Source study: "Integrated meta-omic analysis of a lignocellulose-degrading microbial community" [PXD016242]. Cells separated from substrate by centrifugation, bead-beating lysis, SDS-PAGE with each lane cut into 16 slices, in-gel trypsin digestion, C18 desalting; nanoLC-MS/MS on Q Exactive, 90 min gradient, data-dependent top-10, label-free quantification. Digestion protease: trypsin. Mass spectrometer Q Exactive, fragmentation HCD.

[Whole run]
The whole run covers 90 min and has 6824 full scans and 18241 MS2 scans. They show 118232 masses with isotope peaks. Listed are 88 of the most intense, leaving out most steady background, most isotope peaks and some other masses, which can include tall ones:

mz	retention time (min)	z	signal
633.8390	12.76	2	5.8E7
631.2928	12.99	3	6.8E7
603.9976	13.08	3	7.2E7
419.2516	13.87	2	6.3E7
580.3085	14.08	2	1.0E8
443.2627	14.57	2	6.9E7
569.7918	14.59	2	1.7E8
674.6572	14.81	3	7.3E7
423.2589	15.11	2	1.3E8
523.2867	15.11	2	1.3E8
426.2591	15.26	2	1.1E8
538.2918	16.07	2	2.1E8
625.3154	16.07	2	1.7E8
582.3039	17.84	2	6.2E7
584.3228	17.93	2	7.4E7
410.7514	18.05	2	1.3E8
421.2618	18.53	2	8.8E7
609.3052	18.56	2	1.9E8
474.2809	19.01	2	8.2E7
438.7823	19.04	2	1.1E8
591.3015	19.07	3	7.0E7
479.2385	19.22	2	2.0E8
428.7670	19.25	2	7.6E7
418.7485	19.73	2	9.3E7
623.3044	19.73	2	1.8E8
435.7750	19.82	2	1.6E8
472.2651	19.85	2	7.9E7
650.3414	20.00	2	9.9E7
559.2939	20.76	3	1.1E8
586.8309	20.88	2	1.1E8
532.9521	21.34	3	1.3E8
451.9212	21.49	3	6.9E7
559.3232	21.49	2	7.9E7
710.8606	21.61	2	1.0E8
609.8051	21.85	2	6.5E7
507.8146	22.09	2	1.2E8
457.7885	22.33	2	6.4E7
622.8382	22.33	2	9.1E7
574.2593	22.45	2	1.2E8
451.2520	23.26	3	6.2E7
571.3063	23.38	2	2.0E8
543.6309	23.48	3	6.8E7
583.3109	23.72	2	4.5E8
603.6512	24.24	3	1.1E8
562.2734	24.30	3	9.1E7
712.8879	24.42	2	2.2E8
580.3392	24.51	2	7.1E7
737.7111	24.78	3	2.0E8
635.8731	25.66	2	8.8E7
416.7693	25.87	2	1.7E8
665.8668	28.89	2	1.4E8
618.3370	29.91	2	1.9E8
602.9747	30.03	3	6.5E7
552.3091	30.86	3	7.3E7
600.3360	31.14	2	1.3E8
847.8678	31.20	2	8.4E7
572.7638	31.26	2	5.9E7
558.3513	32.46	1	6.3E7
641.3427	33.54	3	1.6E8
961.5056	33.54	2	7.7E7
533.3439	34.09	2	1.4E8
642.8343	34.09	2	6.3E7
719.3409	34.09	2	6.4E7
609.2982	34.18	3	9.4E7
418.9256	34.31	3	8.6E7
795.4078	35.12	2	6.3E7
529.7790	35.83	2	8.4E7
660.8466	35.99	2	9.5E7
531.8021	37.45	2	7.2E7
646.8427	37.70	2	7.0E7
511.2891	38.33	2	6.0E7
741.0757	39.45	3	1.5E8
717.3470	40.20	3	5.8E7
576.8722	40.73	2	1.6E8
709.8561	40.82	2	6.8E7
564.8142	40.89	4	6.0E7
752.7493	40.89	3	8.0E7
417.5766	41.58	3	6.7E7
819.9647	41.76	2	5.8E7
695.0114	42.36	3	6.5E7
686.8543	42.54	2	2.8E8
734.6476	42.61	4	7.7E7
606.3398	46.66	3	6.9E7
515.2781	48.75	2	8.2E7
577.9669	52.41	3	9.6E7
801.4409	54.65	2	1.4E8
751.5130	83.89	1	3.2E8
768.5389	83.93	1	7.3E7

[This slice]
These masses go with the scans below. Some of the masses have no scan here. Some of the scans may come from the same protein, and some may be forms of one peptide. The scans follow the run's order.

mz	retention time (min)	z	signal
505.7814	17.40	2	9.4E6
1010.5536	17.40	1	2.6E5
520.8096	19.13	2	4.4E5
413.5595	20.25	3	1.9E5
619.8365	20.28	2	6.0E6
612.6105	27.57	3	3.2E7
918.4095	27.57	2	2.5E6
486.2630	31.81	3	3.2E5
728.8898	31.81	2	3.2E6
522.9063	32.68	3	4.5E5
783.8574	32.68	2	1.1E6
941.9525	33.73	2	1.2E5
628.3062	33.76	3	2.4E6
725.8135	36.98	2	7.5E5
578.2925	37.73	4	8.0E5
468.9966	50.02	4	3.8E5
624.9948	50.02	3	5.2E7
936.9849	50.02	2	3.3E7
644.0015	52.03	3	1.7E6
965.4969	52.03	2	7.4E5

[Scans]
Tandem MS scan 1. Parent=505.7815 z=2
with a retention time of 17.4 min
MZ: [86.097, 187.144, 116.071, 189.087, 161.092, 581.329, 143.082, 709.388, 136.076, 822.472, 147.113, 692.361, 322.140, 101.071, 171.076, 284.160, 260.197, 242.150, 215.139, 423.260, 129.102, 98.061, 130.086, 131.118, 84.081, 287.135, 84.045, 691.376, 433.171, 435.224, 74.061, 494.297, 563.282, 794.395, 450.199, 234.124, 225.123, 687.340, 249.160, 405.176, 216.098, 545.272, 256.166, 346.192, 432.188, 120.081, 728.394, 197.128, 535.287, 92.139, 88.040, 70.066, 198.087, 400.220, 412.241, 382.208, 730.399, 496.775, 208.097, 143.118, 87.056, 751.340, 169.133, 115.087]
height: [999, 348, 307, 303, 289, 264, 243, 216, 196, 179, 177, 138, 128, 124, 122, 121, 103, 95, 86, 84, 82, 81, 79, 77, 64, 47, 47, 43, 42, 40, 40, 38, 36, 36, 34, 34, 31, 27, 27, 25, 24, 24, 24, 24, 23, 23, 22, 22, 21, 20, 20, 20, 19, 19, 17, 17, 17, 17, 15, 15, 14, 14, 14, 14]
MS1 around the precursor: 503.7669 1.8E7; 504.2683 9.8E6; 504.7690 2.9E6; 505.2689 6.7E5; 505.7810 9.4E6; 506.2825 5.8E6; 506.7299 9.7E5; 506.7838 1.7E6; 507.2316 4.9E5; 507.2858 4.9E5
Interpretation: STLQSAYIK (99%)
Source protein: Extracellular solute-binding protein family 1 (Cthe_1020, A3DE73, Acetivibrio thermocellus)
Ions assigned: 74.06 = imm. T, 84.05 = imm. Q-NH3, 84.08 = imm. K-NH3, 86.10 = imm. L/I, 101.07 = imm. Q, 129.10 = y_1-H2O, 130.09 = y_1-NH3, 136.08 = imm. Y, 147.11 = y_1, 161.09 = a_2, 171.08 = b_2-H2O, 187.14 = int TL-CO, 189.09 = b_2, 197.13 = int TL-H2O, 198.09 = int QS-H2O, 215.14 = int TL, 216.10 = int QS, 242.15 = int LQ, 260.20 = y_2, 284.16 = b_3-H2O, 287.14 = int QSA, 322.14 = int SAY, 346.19 = y_6-H2O++, 400.22 = int LQSA, 423.26 = y_3, 435.22 = int SAYI, 450.20 = int QSAY, 494.30 = y_4, 496.78 = precursor-H2O++, 581.33 = y_5, 691.38 = y_6-H2O, 692.36 = y_6-NH3, 709.39 = y_6, 822.47 = y_7

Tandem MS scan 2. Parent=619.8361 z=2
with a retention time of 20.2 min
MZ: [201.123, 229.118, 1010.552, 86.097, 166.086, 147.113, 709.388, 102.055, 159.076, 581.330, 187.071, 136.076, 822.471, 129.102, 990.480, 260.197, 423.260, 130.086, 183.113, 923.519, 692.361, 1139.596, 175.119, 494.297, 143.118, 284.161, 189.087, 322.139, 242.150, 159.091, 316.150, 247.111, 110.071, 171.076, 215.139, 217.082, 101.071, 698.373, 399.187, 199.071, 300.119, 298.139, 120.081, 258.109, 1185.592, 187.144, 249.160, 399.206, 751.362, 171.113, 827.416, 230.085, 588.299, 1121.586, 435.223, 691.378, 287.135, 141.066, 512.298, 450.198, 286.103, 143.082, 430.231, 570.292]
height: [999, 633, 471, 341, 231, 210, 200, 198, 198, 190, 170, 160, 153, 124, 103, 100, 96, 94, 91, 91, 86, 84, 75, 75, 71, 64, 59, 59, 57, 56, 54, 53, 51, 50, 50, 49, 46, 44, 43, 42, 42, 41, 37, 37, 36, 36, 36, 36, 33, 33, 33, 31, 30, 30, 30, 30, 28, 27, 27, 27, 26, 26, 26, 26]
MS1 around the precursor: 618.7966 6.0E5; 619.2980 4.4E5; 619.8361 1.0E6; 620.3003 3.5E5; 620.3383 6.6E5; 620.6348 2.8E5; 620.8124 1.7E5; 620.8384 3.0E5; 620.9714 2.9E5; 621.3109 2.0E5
Against scan 1, this peptide measures about 228.11 Da heavier. The peaks in common include scan 1's y_1, y_2, y_3, y_4, y_5, y_6 and y_7.
Interpretation: VESTLQSAYIK (99%)
Source protein: Extracellular solute-binding protein family 1 (Cthe_1020, A3DE73, Acetivibrio thermocellus)
Ions assigned: 86.10 = imm. L/I, 101.07 = imm. Q, 102.06 = imm. E, 129.10 = y_1-H2O, 130.09 = y_1-NH3, 136.08 = imm. Y, 141.07 = int SA-H2O, 147.11 = y_1, 159.08 = int SA, 171.08 = int ST-H2O, 187.14 = int TL-CO, 189.09 = int ST, 199.07 = int ES-H2O, 201.12 = a_2, 215.14 = int TL, 217.08 = int ES, 229.12 = b_2, 242.15 = int LQ, 260.20 = y_2, 287.14 = int QSA, 298.14 = b_3-H2O, 316.15 = b_3, 322.14 = int SAY, 399.19 = b_4-H2O, 423.26 = y_3, 430.23 = int STLQ, 435.22 = int SAYI, 450.20 = int QSAY, 494.30 = y_4, 581.33 = y_5, 691.38 = y_6-H2O, 692.36 = y_6-NH3, 709.39 = y_6, 822.47 = y_7, 923.52 = y_8, 1010.55 = y_9, 1121.59 = y_10-H2O, 1139.60 = y_10

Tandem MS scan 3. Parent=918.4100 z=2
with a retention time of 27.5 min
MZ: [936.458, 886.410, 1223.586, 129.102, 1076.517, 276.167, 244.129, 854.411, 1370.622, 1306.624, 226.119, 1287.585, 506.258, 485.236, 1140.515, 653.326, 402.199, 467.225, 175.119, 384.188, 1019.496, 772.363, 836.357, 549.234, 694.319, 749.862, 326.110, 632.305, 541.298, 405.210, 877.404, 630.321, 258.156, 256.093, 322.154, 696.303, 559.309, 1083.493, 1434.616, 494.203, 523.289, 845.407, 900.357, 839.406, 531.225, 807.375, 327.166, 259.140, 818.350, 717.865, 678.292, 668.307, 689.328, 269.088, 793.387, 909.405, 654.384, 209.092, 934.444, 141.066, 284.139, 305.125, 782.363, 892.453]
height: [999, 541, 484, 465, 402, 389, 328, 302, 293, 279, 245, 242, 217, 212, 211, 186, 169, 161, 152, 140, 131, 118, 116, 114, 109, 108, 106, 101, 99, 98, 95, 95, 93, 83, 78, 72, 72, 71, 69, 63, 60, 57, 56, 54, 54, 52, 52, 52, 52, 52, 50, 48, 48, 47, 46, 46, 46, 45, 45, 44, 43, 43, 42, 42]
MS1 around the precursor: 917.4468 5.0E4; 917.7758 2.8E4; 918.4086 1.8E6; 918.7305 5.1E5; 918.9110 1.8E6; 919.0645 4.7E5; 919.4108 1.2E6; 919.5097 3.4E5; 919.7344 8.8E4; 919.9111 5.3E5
Interpretation: GTDKM[Oxidation]FGM[Oxidation]PWFTETR (99%)
Source protein: Extracellular solute-binding protein family 1 (Cthe_1020, A3DE73, Acetivibrio thermocellus)
Ions assigned: 141.07 = b_2-H2O, 175.12 = y_1, 256.09 = b_3-H2O, 258.16 = y_2-H2O, 259.14 = y_2-NH3, 276.17 = y_2, 384.19 = b_4-H2O, 402.20 = b_4, 405.21 = y_3, 485.24 = b_5-CH4SO, 506.26 = y_4, 531.23 = b_5-H2O, 549.23 = b_5, 632.31 = b_6-CH4SO, 653.33 = y_5, 668.31 = a_6, 678.29 = b_6-H2O, 689.33 = b_7-CH4SO, 696.30 = b_6, 836.36 = b_8-CH4SO, 839.41 = y_6, 886.41 = precursor-CH4SO++, 900.36 = b_8, 909.41 = precursor-H2O++, 936.46 = y_7, 1019.50 = y_8-CH4SO, 1076.52 = y_9-CH4SO, 1083.49 = y_8, 1140.52 = y_9, 1223.59 = y_10-CH4SO, 1287.59 = y_10, 1370.62 = y_11-CH4SO, 1434.62 = y_11

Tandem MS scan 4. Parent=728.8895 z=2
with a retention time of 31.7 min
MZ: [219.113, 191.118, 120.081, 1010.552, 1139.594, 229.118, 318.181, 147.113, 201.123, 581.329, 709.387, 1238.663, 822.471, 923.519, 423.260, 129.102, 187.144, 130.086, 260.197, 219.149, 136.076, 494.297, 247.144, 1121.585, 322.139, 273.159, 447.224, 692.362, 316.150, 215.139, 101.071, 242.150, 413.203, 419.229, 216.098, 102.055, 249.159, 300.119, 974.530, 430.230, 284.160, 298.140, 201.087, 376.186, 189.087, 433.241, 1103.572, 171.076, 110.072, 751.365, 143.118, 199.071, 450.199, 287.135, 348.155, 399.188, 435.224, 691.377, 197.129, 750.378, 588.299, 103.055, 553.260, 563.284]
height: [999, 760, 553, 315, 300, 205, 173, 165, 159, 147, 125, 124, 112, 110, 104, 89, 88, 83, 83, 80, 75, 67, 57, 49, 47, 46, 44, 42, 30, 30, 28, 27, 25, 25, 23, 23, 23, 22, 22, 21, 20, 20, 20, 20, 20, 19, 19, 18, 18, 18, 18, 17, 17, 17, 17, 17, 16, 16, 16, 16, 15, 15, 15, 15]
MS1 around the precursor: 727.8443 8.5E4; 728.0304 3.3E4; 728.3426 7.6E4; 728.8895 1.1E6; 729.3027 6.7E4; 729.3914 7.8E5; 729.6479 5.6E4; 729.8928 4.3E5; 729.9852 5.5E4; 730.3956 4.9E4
Against scan 2, this peptide measures about 218.11 Da heavier. Shared peaks include that scan's y_3, y_4, y_5, y_6, y_7, y_8, y_9 and y_10. Moved by the same mass: scan 2's b_2 to 447.22 (b_4 here).
Interpretation: AFVESTLQSAYIK (99%)
Source protein: Extracellular solute-binding protein family 1 (Cthe_1020, A3DE73, Acetivibrio thermocellus)
Ions assigned: 101.07 = imm. Q, 102.06 = imm. E, 120.08 = imm. F, 129.10 = y_1-H2O, 130.09 = y_1-NH3, 136.08 = imm. Y, 147.11 = y_1, 171.08 = int ST-H2O, 187.14 = int TL-CO, 189.09 = int ST, 191.12 = a_2, 197.13 = int TL-H2O, 201.12 = int VE-CO, 215.14 = int TL, 216.10 = int QS, 219.11 = b_2, 219.15 = int FV-CO, 229.12 = int VE, 242.15 = int LQ, 247.14 = int FV, 260.20 = y_2, 287.14 = int QSA, 298.14 = int VES-H2O, 316.15 = int VES, 318.18 = b_3, 322.14 = int SAY, 376.19 = int FVE, 419.23 = a_4, 423.26 = y_3, 430.23 = int STLQ, 435.22 = int SAYI, 447.22 = b_4, 450.20 = int QSAY, 494.30 = y_4, 581.33 = y_5, 691.38 = y_6-H2O, 692.36 = y_6-NH3, 709.39 = y_6, 822.47 = y_7, 923.52 = y_8, 1010.55 = y_9, 1121.59 = y_10-H2O, 1139.59 = y_10, 1238.66 = y_11

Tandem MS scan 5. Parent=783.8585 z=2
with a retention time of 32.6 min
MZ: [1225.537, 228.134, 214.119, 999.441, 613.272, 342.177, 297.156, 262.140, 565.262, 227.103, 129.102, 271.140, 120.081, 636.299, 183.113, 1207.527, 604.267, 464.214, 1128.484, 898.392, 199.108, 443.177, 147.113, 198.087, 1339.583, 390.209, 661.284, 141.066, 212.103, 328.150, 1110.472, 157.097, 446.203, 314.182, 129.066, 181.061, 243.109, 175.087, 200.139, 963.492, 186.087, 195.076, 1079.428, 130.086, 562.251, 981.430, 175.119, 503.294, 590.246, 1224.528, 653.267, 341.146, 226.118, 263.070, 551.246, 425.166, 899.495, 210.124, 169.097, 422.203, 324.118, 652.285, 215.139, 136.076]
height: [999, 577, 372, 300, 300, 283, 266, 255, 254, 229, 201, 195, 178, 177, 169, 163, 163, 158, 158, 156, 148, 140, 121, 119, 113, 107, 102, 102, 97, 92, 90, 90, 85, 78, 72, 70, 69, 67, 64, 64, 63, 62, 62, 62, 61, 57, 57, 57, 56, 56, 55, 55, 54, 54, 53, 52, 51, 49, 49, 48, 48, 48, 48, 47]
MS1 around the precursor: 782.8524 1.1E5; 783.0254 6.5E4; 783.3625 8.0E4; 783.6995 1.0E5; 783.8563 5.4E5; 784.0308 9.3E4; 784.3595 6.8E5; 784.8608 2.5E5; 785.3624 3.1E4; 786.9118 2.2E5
Interpretation: AGVNPETDFATW[Oxidation]DK (90%)
Source protein: Extracellular solute-binding protein family 1 (Cthe_1020, A3DE73, Acetivibrio thermocellus)
Ions assigned: 120.08 = imm. F, 129.07 = b_2, 129.10 = y_1-H2O, 130.09 = y_1-NH3, 147.11 = y_1, 157.10 = int GV, 199.11 = int PE-CO, 200.14 = a_3, 210.12 = b_3-H2O, 212.10 = int NP, 214.12 = int VN, 227.10 = int PE, 228.13 = b_3, 262.14 = y_2, 271.14 = int GVN, 314.18 = a_4, 328.15 = int PET, 341.15 = int NPE, 342.18 = b_4, 422.20 = b_5-NH3, 443.18 = int PETD, 446.20 = y_3-H2O, 464.21 = y_3, 551.25 = b_6-NH3, 565.26 = y_4, 590.25 = int PETDF, 604.27 = y_10-H2O++, 613.27 = y_10++, 636.30 = y_5, 661.28 = y_11-H2O++, 898.39 = y_7, 981.43 = y_8-H2O, 999.44 = y_8, 1110.47 = y_9-H2O, 1128.48 = y_9, 1207.53 = y_10-H2O, 1225.54 = y_10, 1339.58 = y_11

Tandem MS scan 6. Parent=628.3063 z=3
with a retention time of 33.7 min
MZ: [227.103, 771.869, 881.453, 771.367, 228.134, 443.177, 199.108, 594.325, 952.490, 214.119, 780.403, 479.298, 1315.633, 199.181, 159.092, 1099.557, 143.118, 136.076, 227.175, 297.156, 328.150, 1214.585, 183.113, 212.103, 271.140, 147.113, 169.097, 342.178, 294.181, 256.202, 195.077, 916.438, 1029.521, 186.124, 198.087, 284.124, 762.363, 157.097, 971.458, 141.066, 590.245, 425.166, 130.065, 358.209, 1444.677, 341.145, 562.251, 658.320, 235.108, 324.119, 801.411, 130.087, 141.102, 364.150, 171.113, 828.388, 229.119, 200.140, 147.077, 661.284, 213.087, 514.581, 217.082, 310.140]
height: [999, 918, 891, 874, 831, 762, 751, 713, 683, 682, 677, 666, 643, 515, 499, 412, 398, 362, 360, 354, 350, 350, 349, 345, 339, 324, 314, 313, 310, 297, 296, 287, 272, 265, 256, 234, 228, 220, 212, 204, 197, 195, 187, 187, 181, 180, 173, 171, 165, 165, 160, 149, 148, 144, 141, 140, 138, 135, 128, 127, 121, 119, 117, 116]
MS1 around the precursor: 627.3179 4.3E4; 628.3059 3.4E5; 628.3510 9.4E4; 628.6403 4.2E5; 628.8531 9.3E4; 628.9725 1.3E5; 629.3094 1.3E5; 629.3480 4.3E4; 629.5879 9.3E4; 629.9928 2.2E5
Relative to scan 5, this peptide measures about 316.19 Da heavier. Shared peaks include that scan's b_3, b_4 and y_1. Moved by the same mass: that scan's y_3 to 780.40 (y_5 here), y_4 to 881.45 (y_6 here), y_5 to 952.49 (y_7 here), y_7 to 1214.59 (y_9 here), y_8 to 1315.63 (y_10 here).
Interpretation: AGVNPETDFATWDK[Carbamidomethyl]FK (90%)
Source protein: Extracellular solute-binding protein family 1 (Cthe_1020, A3DE73, Acetivibrio thermocellus)
Ions assigned: 130.09 = y_1-NH3, 147.11 = y_1, 157.10 = int GV, 159.09 = imm. W, 186.12 = int VN-CO, 199.11 = int PE-CO, 200.14 = a_3, 212.10 = int NP, 214.12 = int VN, 217.08 = int TD, 227.10 = int PE, 228.13 = b_3, 271.14 = int GVN, 294.18 = y_2, 310.14 = int PET-H2O, 328.15 = int PET, 341.15 = int NPE, 342.18 = b_4, 364.15 = int TDF, 443.18 = int PETD, 479.30 = y_3, 590.25 = int PETDF, 594.33 = y_4, 658.32 = y_10++, 661.28 = int PETDFA, 762.36 = y_12-H2O++, 771.37 = y_12++, 771.87 = y_12++ M+1, 780.40 = y_5, 828.39 = y_13++, 881.45 = y_6, 952.49 = y_7, 1099.56 = y_8, 1214.59 = y_9, 1315.63 = y_10, 1444.68 = y_11

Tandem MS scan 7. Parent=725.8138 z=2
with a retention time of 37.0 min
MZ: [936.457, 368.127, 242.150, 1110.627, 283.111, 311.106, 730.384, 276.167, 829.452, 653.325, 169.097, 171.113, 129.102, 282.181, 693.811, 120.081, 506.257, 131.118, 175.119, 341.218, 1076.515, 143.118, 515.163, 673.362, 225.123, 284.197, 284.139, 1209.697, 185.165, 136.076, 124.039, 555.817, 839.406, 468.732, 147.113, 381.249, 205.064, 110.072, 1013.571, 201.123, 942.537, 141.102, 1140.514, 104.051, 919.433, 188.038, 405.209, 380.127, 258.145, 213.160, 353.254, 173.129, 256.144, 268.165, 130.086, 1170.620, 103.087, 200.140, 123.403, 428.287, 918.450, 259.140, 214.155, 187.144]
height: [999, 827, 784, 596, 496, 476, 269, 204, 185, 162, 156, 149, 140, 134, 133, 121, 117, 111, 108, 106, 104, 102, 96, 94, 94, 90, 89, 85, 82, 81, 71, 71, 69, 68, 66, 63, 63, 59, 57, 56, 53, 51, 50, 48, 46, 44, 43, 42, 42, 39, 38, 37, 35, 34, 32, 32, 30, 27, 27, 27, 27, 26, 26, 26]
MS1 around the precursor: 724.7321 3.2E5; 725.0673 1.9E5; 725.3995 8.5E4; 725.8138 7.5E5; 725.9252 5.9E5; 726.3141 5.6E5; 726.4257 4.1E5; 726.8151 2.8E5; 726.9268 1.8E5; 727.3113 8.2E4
Compared with scan 3, the neutral mass is about 385.19 Da lighter. Shared peaks include scan 3's y_1, y_2, y_3, y_4, y_5, y_6, y_7 and y_9. Shifted by that mass: that scan's b_6 to 311.11 (b_2 here), b_8 to 515.16 (b_4 here).
Interpretation: M[Dioxidation]FGM[Oxidation]PWFTETR (85%); none of these (15%)
Source protein: Extracellular solute-binding protein family 1 (Cthe_1020, A3DE73, Acetivibrio thermocellus)
Ions assigned: 104.05 = imm. M, 120.08 = imm. F, 175.12 = y_1, 205.06 = int GM[Oxidation], 256.14 = int PW-CO, 259.14 = y_2-NH3, 276.17 = y_2, 283.11 = a_2, 284.14 = int PW, 311.11 = b_2, 368.13 = b_3, 405.21 = y_3, 468.73 = y_7++, 506.26 = y_4, 515.16 = b_4, 653.33 = y_5, 693.81 = precursor-CH4SO++, 839.41 = y_6, 918.45 = y_7-H2O, 919.43 = y_7-NH3, 936.46 = y_7, 1076.52 = y_9-CH4SO, 1140.51 = y_9

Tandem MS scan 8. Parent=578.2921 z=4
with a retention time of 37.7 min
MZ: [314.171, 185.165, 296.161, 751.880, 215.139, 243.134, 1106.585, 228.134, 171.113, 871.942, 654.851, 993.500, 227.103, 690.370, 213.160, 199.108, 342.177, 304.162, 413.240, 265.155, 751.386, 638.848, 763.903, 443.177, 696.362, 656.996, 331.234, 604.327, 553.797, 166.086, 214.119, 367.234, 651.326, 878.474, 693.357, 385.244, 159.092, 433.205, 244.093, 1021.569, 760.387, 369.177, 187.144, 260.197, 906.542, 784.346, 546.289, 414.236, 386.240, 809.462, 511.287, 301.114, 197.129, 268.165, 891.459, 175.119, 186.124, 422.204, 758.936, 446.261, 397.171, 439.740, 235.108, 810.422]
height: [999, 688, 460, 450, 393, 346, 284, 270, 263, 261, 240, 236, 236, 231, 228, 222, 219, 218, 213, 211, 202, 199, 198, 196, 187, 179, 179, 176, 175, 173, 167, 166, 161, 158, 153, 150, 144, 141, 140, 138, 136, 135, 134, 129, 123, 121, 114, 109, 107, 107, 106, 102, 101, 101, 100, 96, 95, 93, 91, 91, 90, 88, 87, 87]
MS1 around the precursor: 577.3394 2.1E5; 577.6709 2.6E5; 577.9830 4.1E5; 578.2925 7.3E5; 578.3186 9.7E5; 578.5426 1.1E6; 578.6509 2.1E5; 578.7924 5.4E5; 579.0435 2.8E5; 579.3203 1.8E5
Interpretation: AGVNPETDFATWDKFK[Carbamidomethyl]DALK (40%); AGVNPETDFATWDK[Carbamidomethyl]FKDALK (35%); none of these (25%)
The fragments leave the site open.
Source protein: Extracellular solute-binding protein family 1 (Cthe_1020, A3DE73, Acetivibrio thermocellus), if the peptide is right
Ions assigned, taking the likeliest candidate: 159.09 = imm. W, 228.13 = b_3, 260.20 = y_2, 331.23 = y_3, 342.18 = b_4, 422.20 = b_5-NH3, 443.18 = int PETD, 446.26 = y_4, 511.29 = y_8++, 604.33 = y_9++, 654.85 = y_10++, 657.00 = y_16+++, 690.37 = y_11++, 763.90 = y_12++, 784.35 = b_8, 871.94 = y_14++, 906.54 = y_7, 1021.57 = y_8

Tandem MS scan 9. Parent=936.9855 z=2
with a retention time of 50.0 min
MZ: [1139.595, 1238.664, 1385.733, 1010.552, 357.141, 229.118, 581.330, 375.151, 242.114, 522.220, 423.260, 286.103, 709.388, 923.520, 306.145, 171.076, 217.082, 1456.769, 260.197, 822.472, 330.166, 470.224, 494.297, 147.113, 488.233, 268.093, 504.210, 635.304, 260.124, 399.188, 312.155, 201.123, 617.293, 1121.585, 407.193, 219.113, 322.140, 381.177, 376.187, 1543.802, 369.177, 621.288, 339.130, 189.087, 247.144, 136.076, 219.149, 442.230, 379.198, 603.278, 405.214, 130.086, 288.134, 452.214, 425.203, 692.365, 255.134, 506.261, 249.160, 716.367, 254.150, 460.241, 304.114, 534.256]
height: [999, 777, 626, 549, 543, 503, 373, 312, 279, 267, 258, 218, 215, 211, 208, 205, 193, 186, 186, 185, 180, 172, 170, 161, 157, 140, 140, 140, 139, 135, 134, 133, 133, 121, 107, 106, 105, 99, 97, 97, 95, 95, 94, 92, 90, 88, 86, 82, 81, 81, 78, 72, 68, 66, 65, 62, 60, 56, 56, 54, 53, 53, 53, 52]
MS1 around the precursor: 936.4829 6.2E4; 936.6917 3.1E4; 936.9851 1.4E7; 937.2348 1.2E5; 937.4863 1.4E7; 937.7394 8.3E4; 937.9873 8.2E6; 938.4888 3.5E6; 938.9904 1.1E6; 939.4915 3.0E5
Against scan 4, the neutral mass is about 416.19 Da heavier. The peaks in common include that scan's y_4, y_5, y_6, y_7, y_8, y_9, y_10 and y_11. Shifted by that mass: that scan's b_2 to 635.30 (b_6 here).
Interpretation: IDTSAFVESTLQSAYIK (99%)
Source protein: Extracellular solute-binding protein family 1 (Cthe_1020, A3DE73, Acetivibrio thermocellus)
Ions assigned: 130.09 = y_1-NH3, 136.08 = imm. Y, 147.11 = y_1, 171.08 = int TS-H2O, 189.09 = int TS, 201.12 = a_2, 217.08 = int DT, 219.11 = int AF, 219.15 = int FV-CO, 229.12 = b_2, 242.11 = int TSA-H2O, 247.14 = int FV, 260.12 = int TSA, 260.20 = y_2, 286.10 = int DTS-H2O, 288.13 = int SAF-H2O, 304.11 = int DTS, 306.15 = int SAF, 312.16 = b_3-H2O, 322.14 = int SAY, 330.17 = b_3, 375.15 = int DTSA, 376.19 = int FVE, 399.19 = b_4-H2O, 405.21 = int SAFV, 407.19 = int TSAF, 423.26 = y_3, 460.24 = a_5, 470.22 = b_5-H2O, 488.23 = b_5, 494.30 = y_4, 581.33 = y_5, 617.29 = b_6-H2O, 635.30 = b_6, 692.37 = y_6-NH3, 709.39 = y_6, 716.37 = b_7-H2O, 822.47 = y_7, 923.52 = y_8, 1010.55 = y_9, 1121.59 = y_10-H2O, 1139.60 = y_10, 1238.66 = y_11, 1385.73 = y_12, 1456.77 = y_13, 1543.80 = y_14

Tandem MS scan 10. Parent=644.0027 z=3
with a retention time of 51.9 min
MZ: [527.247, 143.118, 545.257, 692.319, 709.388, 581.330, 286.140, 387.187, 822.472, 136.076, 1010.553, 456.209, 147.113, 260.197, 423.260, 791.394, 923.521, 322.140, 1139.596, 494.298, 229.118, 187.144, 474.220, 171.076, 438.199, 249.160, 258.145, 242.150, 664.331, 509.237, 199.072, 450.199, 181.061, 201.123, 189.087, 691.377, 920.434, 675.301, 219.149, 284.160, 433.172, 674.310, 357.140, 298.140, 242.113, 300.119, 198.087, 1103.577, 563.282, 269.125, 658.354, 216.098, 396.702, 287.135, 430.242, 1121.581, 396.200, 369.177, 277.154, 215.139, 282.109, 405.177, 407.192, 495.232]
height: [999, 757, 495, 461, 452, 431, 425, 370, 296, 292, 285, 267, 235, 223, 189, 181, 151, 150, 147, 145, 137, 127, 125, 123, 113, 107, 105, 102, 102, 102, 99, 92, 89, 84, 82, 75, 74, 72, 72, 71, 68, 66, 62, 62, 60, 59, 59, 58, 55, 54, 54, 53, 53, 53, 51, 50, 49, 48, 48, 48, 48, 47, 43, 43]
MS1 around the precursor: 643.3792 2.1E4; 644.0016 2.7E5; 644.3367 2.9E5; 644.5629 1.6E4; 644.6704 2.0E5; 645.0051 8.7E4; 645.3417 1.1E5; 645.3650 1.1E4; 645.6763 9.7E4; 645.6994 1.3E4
Compared with scan 9, this peptide measures about 57.03 Da heavier. Shared peaks include scan 9's y_3, y_4, y_5, y_6, y_7, y_8, y_9 and y_10. Shifted by that mass: scan 9's b_2 to 286.14, b_3 to 387.19, b_5 to 545.26, b_6 to 692.32.
Interpretation: [Carbamidomethyl]-IDTSAFVESTLQSAYIK (75%); none of these (25%)
Source protein: Extracellular solute-binding protein family 1 (Cthe_1020, A3DE73, Acetivibrio thermocellus), if the peptide is right
Ions assigned: 136.08 = imm. Y, 143.12 = a_1, 147.11 = y_1, 171.08 = int TS-H2O, 187.14 = int TL-CO, 189.09 = int TS, 198.09 = int QS-H2O, 201.12 = int VE-CO, 215.14 = int TL, 216.10 = int QS, 229.12 = int VE, 242.15 = int LQ, 249.16 = int YI-CO, 258.15 = a_2, 260.20 = y_2, 269.13 = int QSA-H2O, 277.15 = int YI, 286.14 = b_2, 287.14 = int QSA, 322.14 = int SAY, 369.18 = b_3-H2O, 387.19 = b_3, 407.19 = int TSAF, 423.26 = y_3, 450.20 = int QSAY, 456.21 = b_4-H2O, 474.22 = b_4, 494.30 = y_4, 527.25 = b_5-H2O, 545.26 = b_5, 581.33 = y_5, 664.33 = a_6, 674.31 = b_6-H2O, 691.38 = y_6-H2O, 692.32 = b_6, 709.39 = y_6, 791.39 = b_7, 822.47 = y_7, 920.43 = b_8, 923.52 = y_8, 1010.55 = y_9, 1121.58 = y_10-H2O, 1139.60 = y_10

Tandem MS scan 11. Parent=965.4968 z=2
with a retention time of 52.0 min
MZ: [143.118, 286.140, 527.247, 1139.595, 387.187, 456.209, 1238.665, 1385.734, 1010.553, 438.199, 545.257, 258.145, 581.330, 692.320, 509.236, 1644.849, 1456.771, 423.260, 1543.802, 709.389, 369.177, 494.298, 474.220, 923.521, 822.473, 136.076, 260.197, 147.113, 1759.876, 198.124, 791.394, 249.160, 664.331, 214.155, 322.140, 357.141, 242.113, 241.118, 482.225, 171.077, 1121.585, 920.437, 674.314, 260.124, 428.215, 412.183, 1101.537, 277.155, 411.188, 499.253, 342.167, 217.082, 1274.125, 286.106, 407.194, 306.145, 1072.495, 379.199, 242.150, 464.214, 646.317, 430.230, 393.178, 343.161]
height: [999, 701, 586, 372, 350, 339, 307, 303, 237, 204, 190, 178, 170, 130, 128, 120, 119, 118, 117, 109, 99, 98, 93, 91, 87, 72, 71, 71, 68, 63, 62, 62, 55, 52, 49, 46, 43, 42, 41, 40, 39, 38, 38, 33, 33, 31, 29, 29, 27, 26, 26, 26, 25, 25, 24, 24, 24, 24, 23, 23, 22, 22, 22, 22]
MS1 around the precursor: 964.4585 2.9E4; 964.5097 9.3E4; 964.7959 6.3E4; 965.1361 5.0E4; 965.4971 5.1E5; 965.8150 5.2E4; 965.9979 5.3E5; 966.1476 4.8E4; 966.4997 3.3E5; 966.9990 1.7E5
Compared with scan 9, the neutral mass is about 57.02 Da heavier. The peaks in common include scan 9's y_7, y_8, y_9, y_10, y_11, y_12, y_13 and y_14. Moved by the same mass: that scan's b_2 to 286.14, b_3 to 387.19, b_5 to 545.26, b_6 to 692.32.
Interpretation: [Carbamidomethyl]-IDTSAFVESTLQSAYIK (90%)
Source protein: Extracellular solute-binding protein family 1 (Cthe_1020, A3DE73, Acetivibrio thermocellus)
Ions assigned: 136.08 = imm. Y, 143.12 = a_1, 147.11 = y_1, 214.16 = int LQ-CO, 217.08 = int DT, 242.11 = int TSA-H2O, 242.15 = int LQ, 249.16 = int YI-CO, 258.15 = a_2, 260.12 = int TSA, 260.20 = y_2, 277.16 = int YI, 286.14 = b_2, 306.15 = int SAF, 322.14 = int SAY, 369.18 = b_3-H2O, 387.19 = b_3, 407.19 = int TSAF, 423.26 = y_3, 430.23 = int STLQ, 456.21 = b_4-H2O, 474.22 = b_4, 494.30 = y_4, 527.25 = b_5-H2O, 545.26 = b_5, 581.33 = y_5, 664.33 = a_6, 674.31 = b_6-H2O, 692.32 = b_6, 709.39 = y_6, 791.39 = b_7, 822.47 = y_7, 920.44 = b_8, 923.52 = y_8, 1010.55 = y_9, 1121.59 = y_10-H2O, 1139.60 = y_10, 1238.67 = y_11, 1385.73 = y_12, 1456.77 = y_13, 1543.80 = y_14, 1644.85 = y_15, 1759.88 = y_16

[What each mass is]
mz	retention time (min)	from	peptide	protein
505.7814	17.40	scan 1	STLQSAYIK	Extracellular solute-binding protein family 1 (A3DE73)
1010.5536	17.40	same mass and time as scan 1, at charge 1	STLQSAYIK	Extracellular solute-binding protein family 1 (A3DE73)
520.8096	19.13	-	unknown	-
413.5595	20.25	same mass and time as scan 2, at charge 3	VESTLQSAYIK	Extracellular solute-binding protein family 1 (A3DE73)
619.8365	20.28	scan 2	VESTLQSAYIK	Extracellular solute-binding protein family 1 (A3DE73)
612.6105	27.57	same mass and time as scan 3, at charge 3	GTDKM[Oxidation]FGM[Oxidation]PWFTETR	Extracellular solute-binding protein family 1 (A3DE73)
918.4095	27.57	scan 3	GTDKM[Oxidation]FGM[Oxidation]PWFTETR	Extracellular solute-binding protein family 1 (A3DE73)
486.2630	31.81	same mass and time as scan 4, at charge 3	AFVESTLQSAYIK	Extracellular solute-binding protein family 1 (A3DE73)
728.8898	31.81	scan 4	AFVESTLQSAYIK	Extracellular solute-binding protein family 1 (A3DE73)
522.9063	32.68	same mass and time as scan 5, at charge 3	AGVNPETDFATW[Oxidation]DK	Extracellular solute-binding protein family 1 (A3DE73)
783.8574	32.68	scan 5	AGVNPETDFATW[Oxidation]DK	Extracellular solute-binding protein family 1 (A3DE73)
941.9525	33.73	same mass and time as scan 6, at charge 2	AGVNPETDFATWDK[Carbamidomethyl]FK	Extracellular solute-binding protein family 1 (A3DE73)
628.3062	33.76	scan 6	AGVNPETDFATWDK[Carbamidomethyl]FK	Extracellular solute-binding protein family 1 (A3DE73)
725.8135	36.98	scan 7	M[Dioxidation]FGM[Oxidation]PWFTETR	Extracellular solute-binding protein family 1 (A3DE73)
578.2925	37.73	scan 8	AGVNPETDFATWDKFK[Carbamidomethyl]DALK (only a guess)	Extracellular solute-binding protein family 1 (A3DE73), if the peptide is right
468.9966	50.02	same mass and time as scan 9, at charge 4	IDTSAFVESTLQSAYIK	Extracellular solute-binding protein family 1 (A3DE73)
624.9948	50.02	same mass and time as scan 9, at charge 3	IDTSAFVESTLQSAYIK	Extracellular solute-binding protein family 1 (A3DE73)
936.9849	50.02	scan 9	IDTSAFVESTLQSAYIK	Extracellular solute-binding protein family 1 (A3DE73)
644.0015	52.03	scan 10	[Carbamidomethyl]-IDTSAFVESTLQSAYIK (uncertain)	Extracellular solute-binding protein family 1 (A3DE73), if the peptide is right
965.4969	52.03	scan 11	[Carbamidomethyl]-IDTSAFVESTLQSAYIK	Extracellular solute-binding protein family 1 (A3DE73)

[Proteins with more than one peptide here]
- Scans 1, 2, 3, 4, 5, 6, 7, 9 and 11: 8 peptides of Extracellular solute-binding protein family 1 (Cthe_1020, A3DE73, Acetivibrio thermocellus). These scans cover residues 134-165 and 177-192 of its 459 residues. Scans 8 and 10 may belong here too.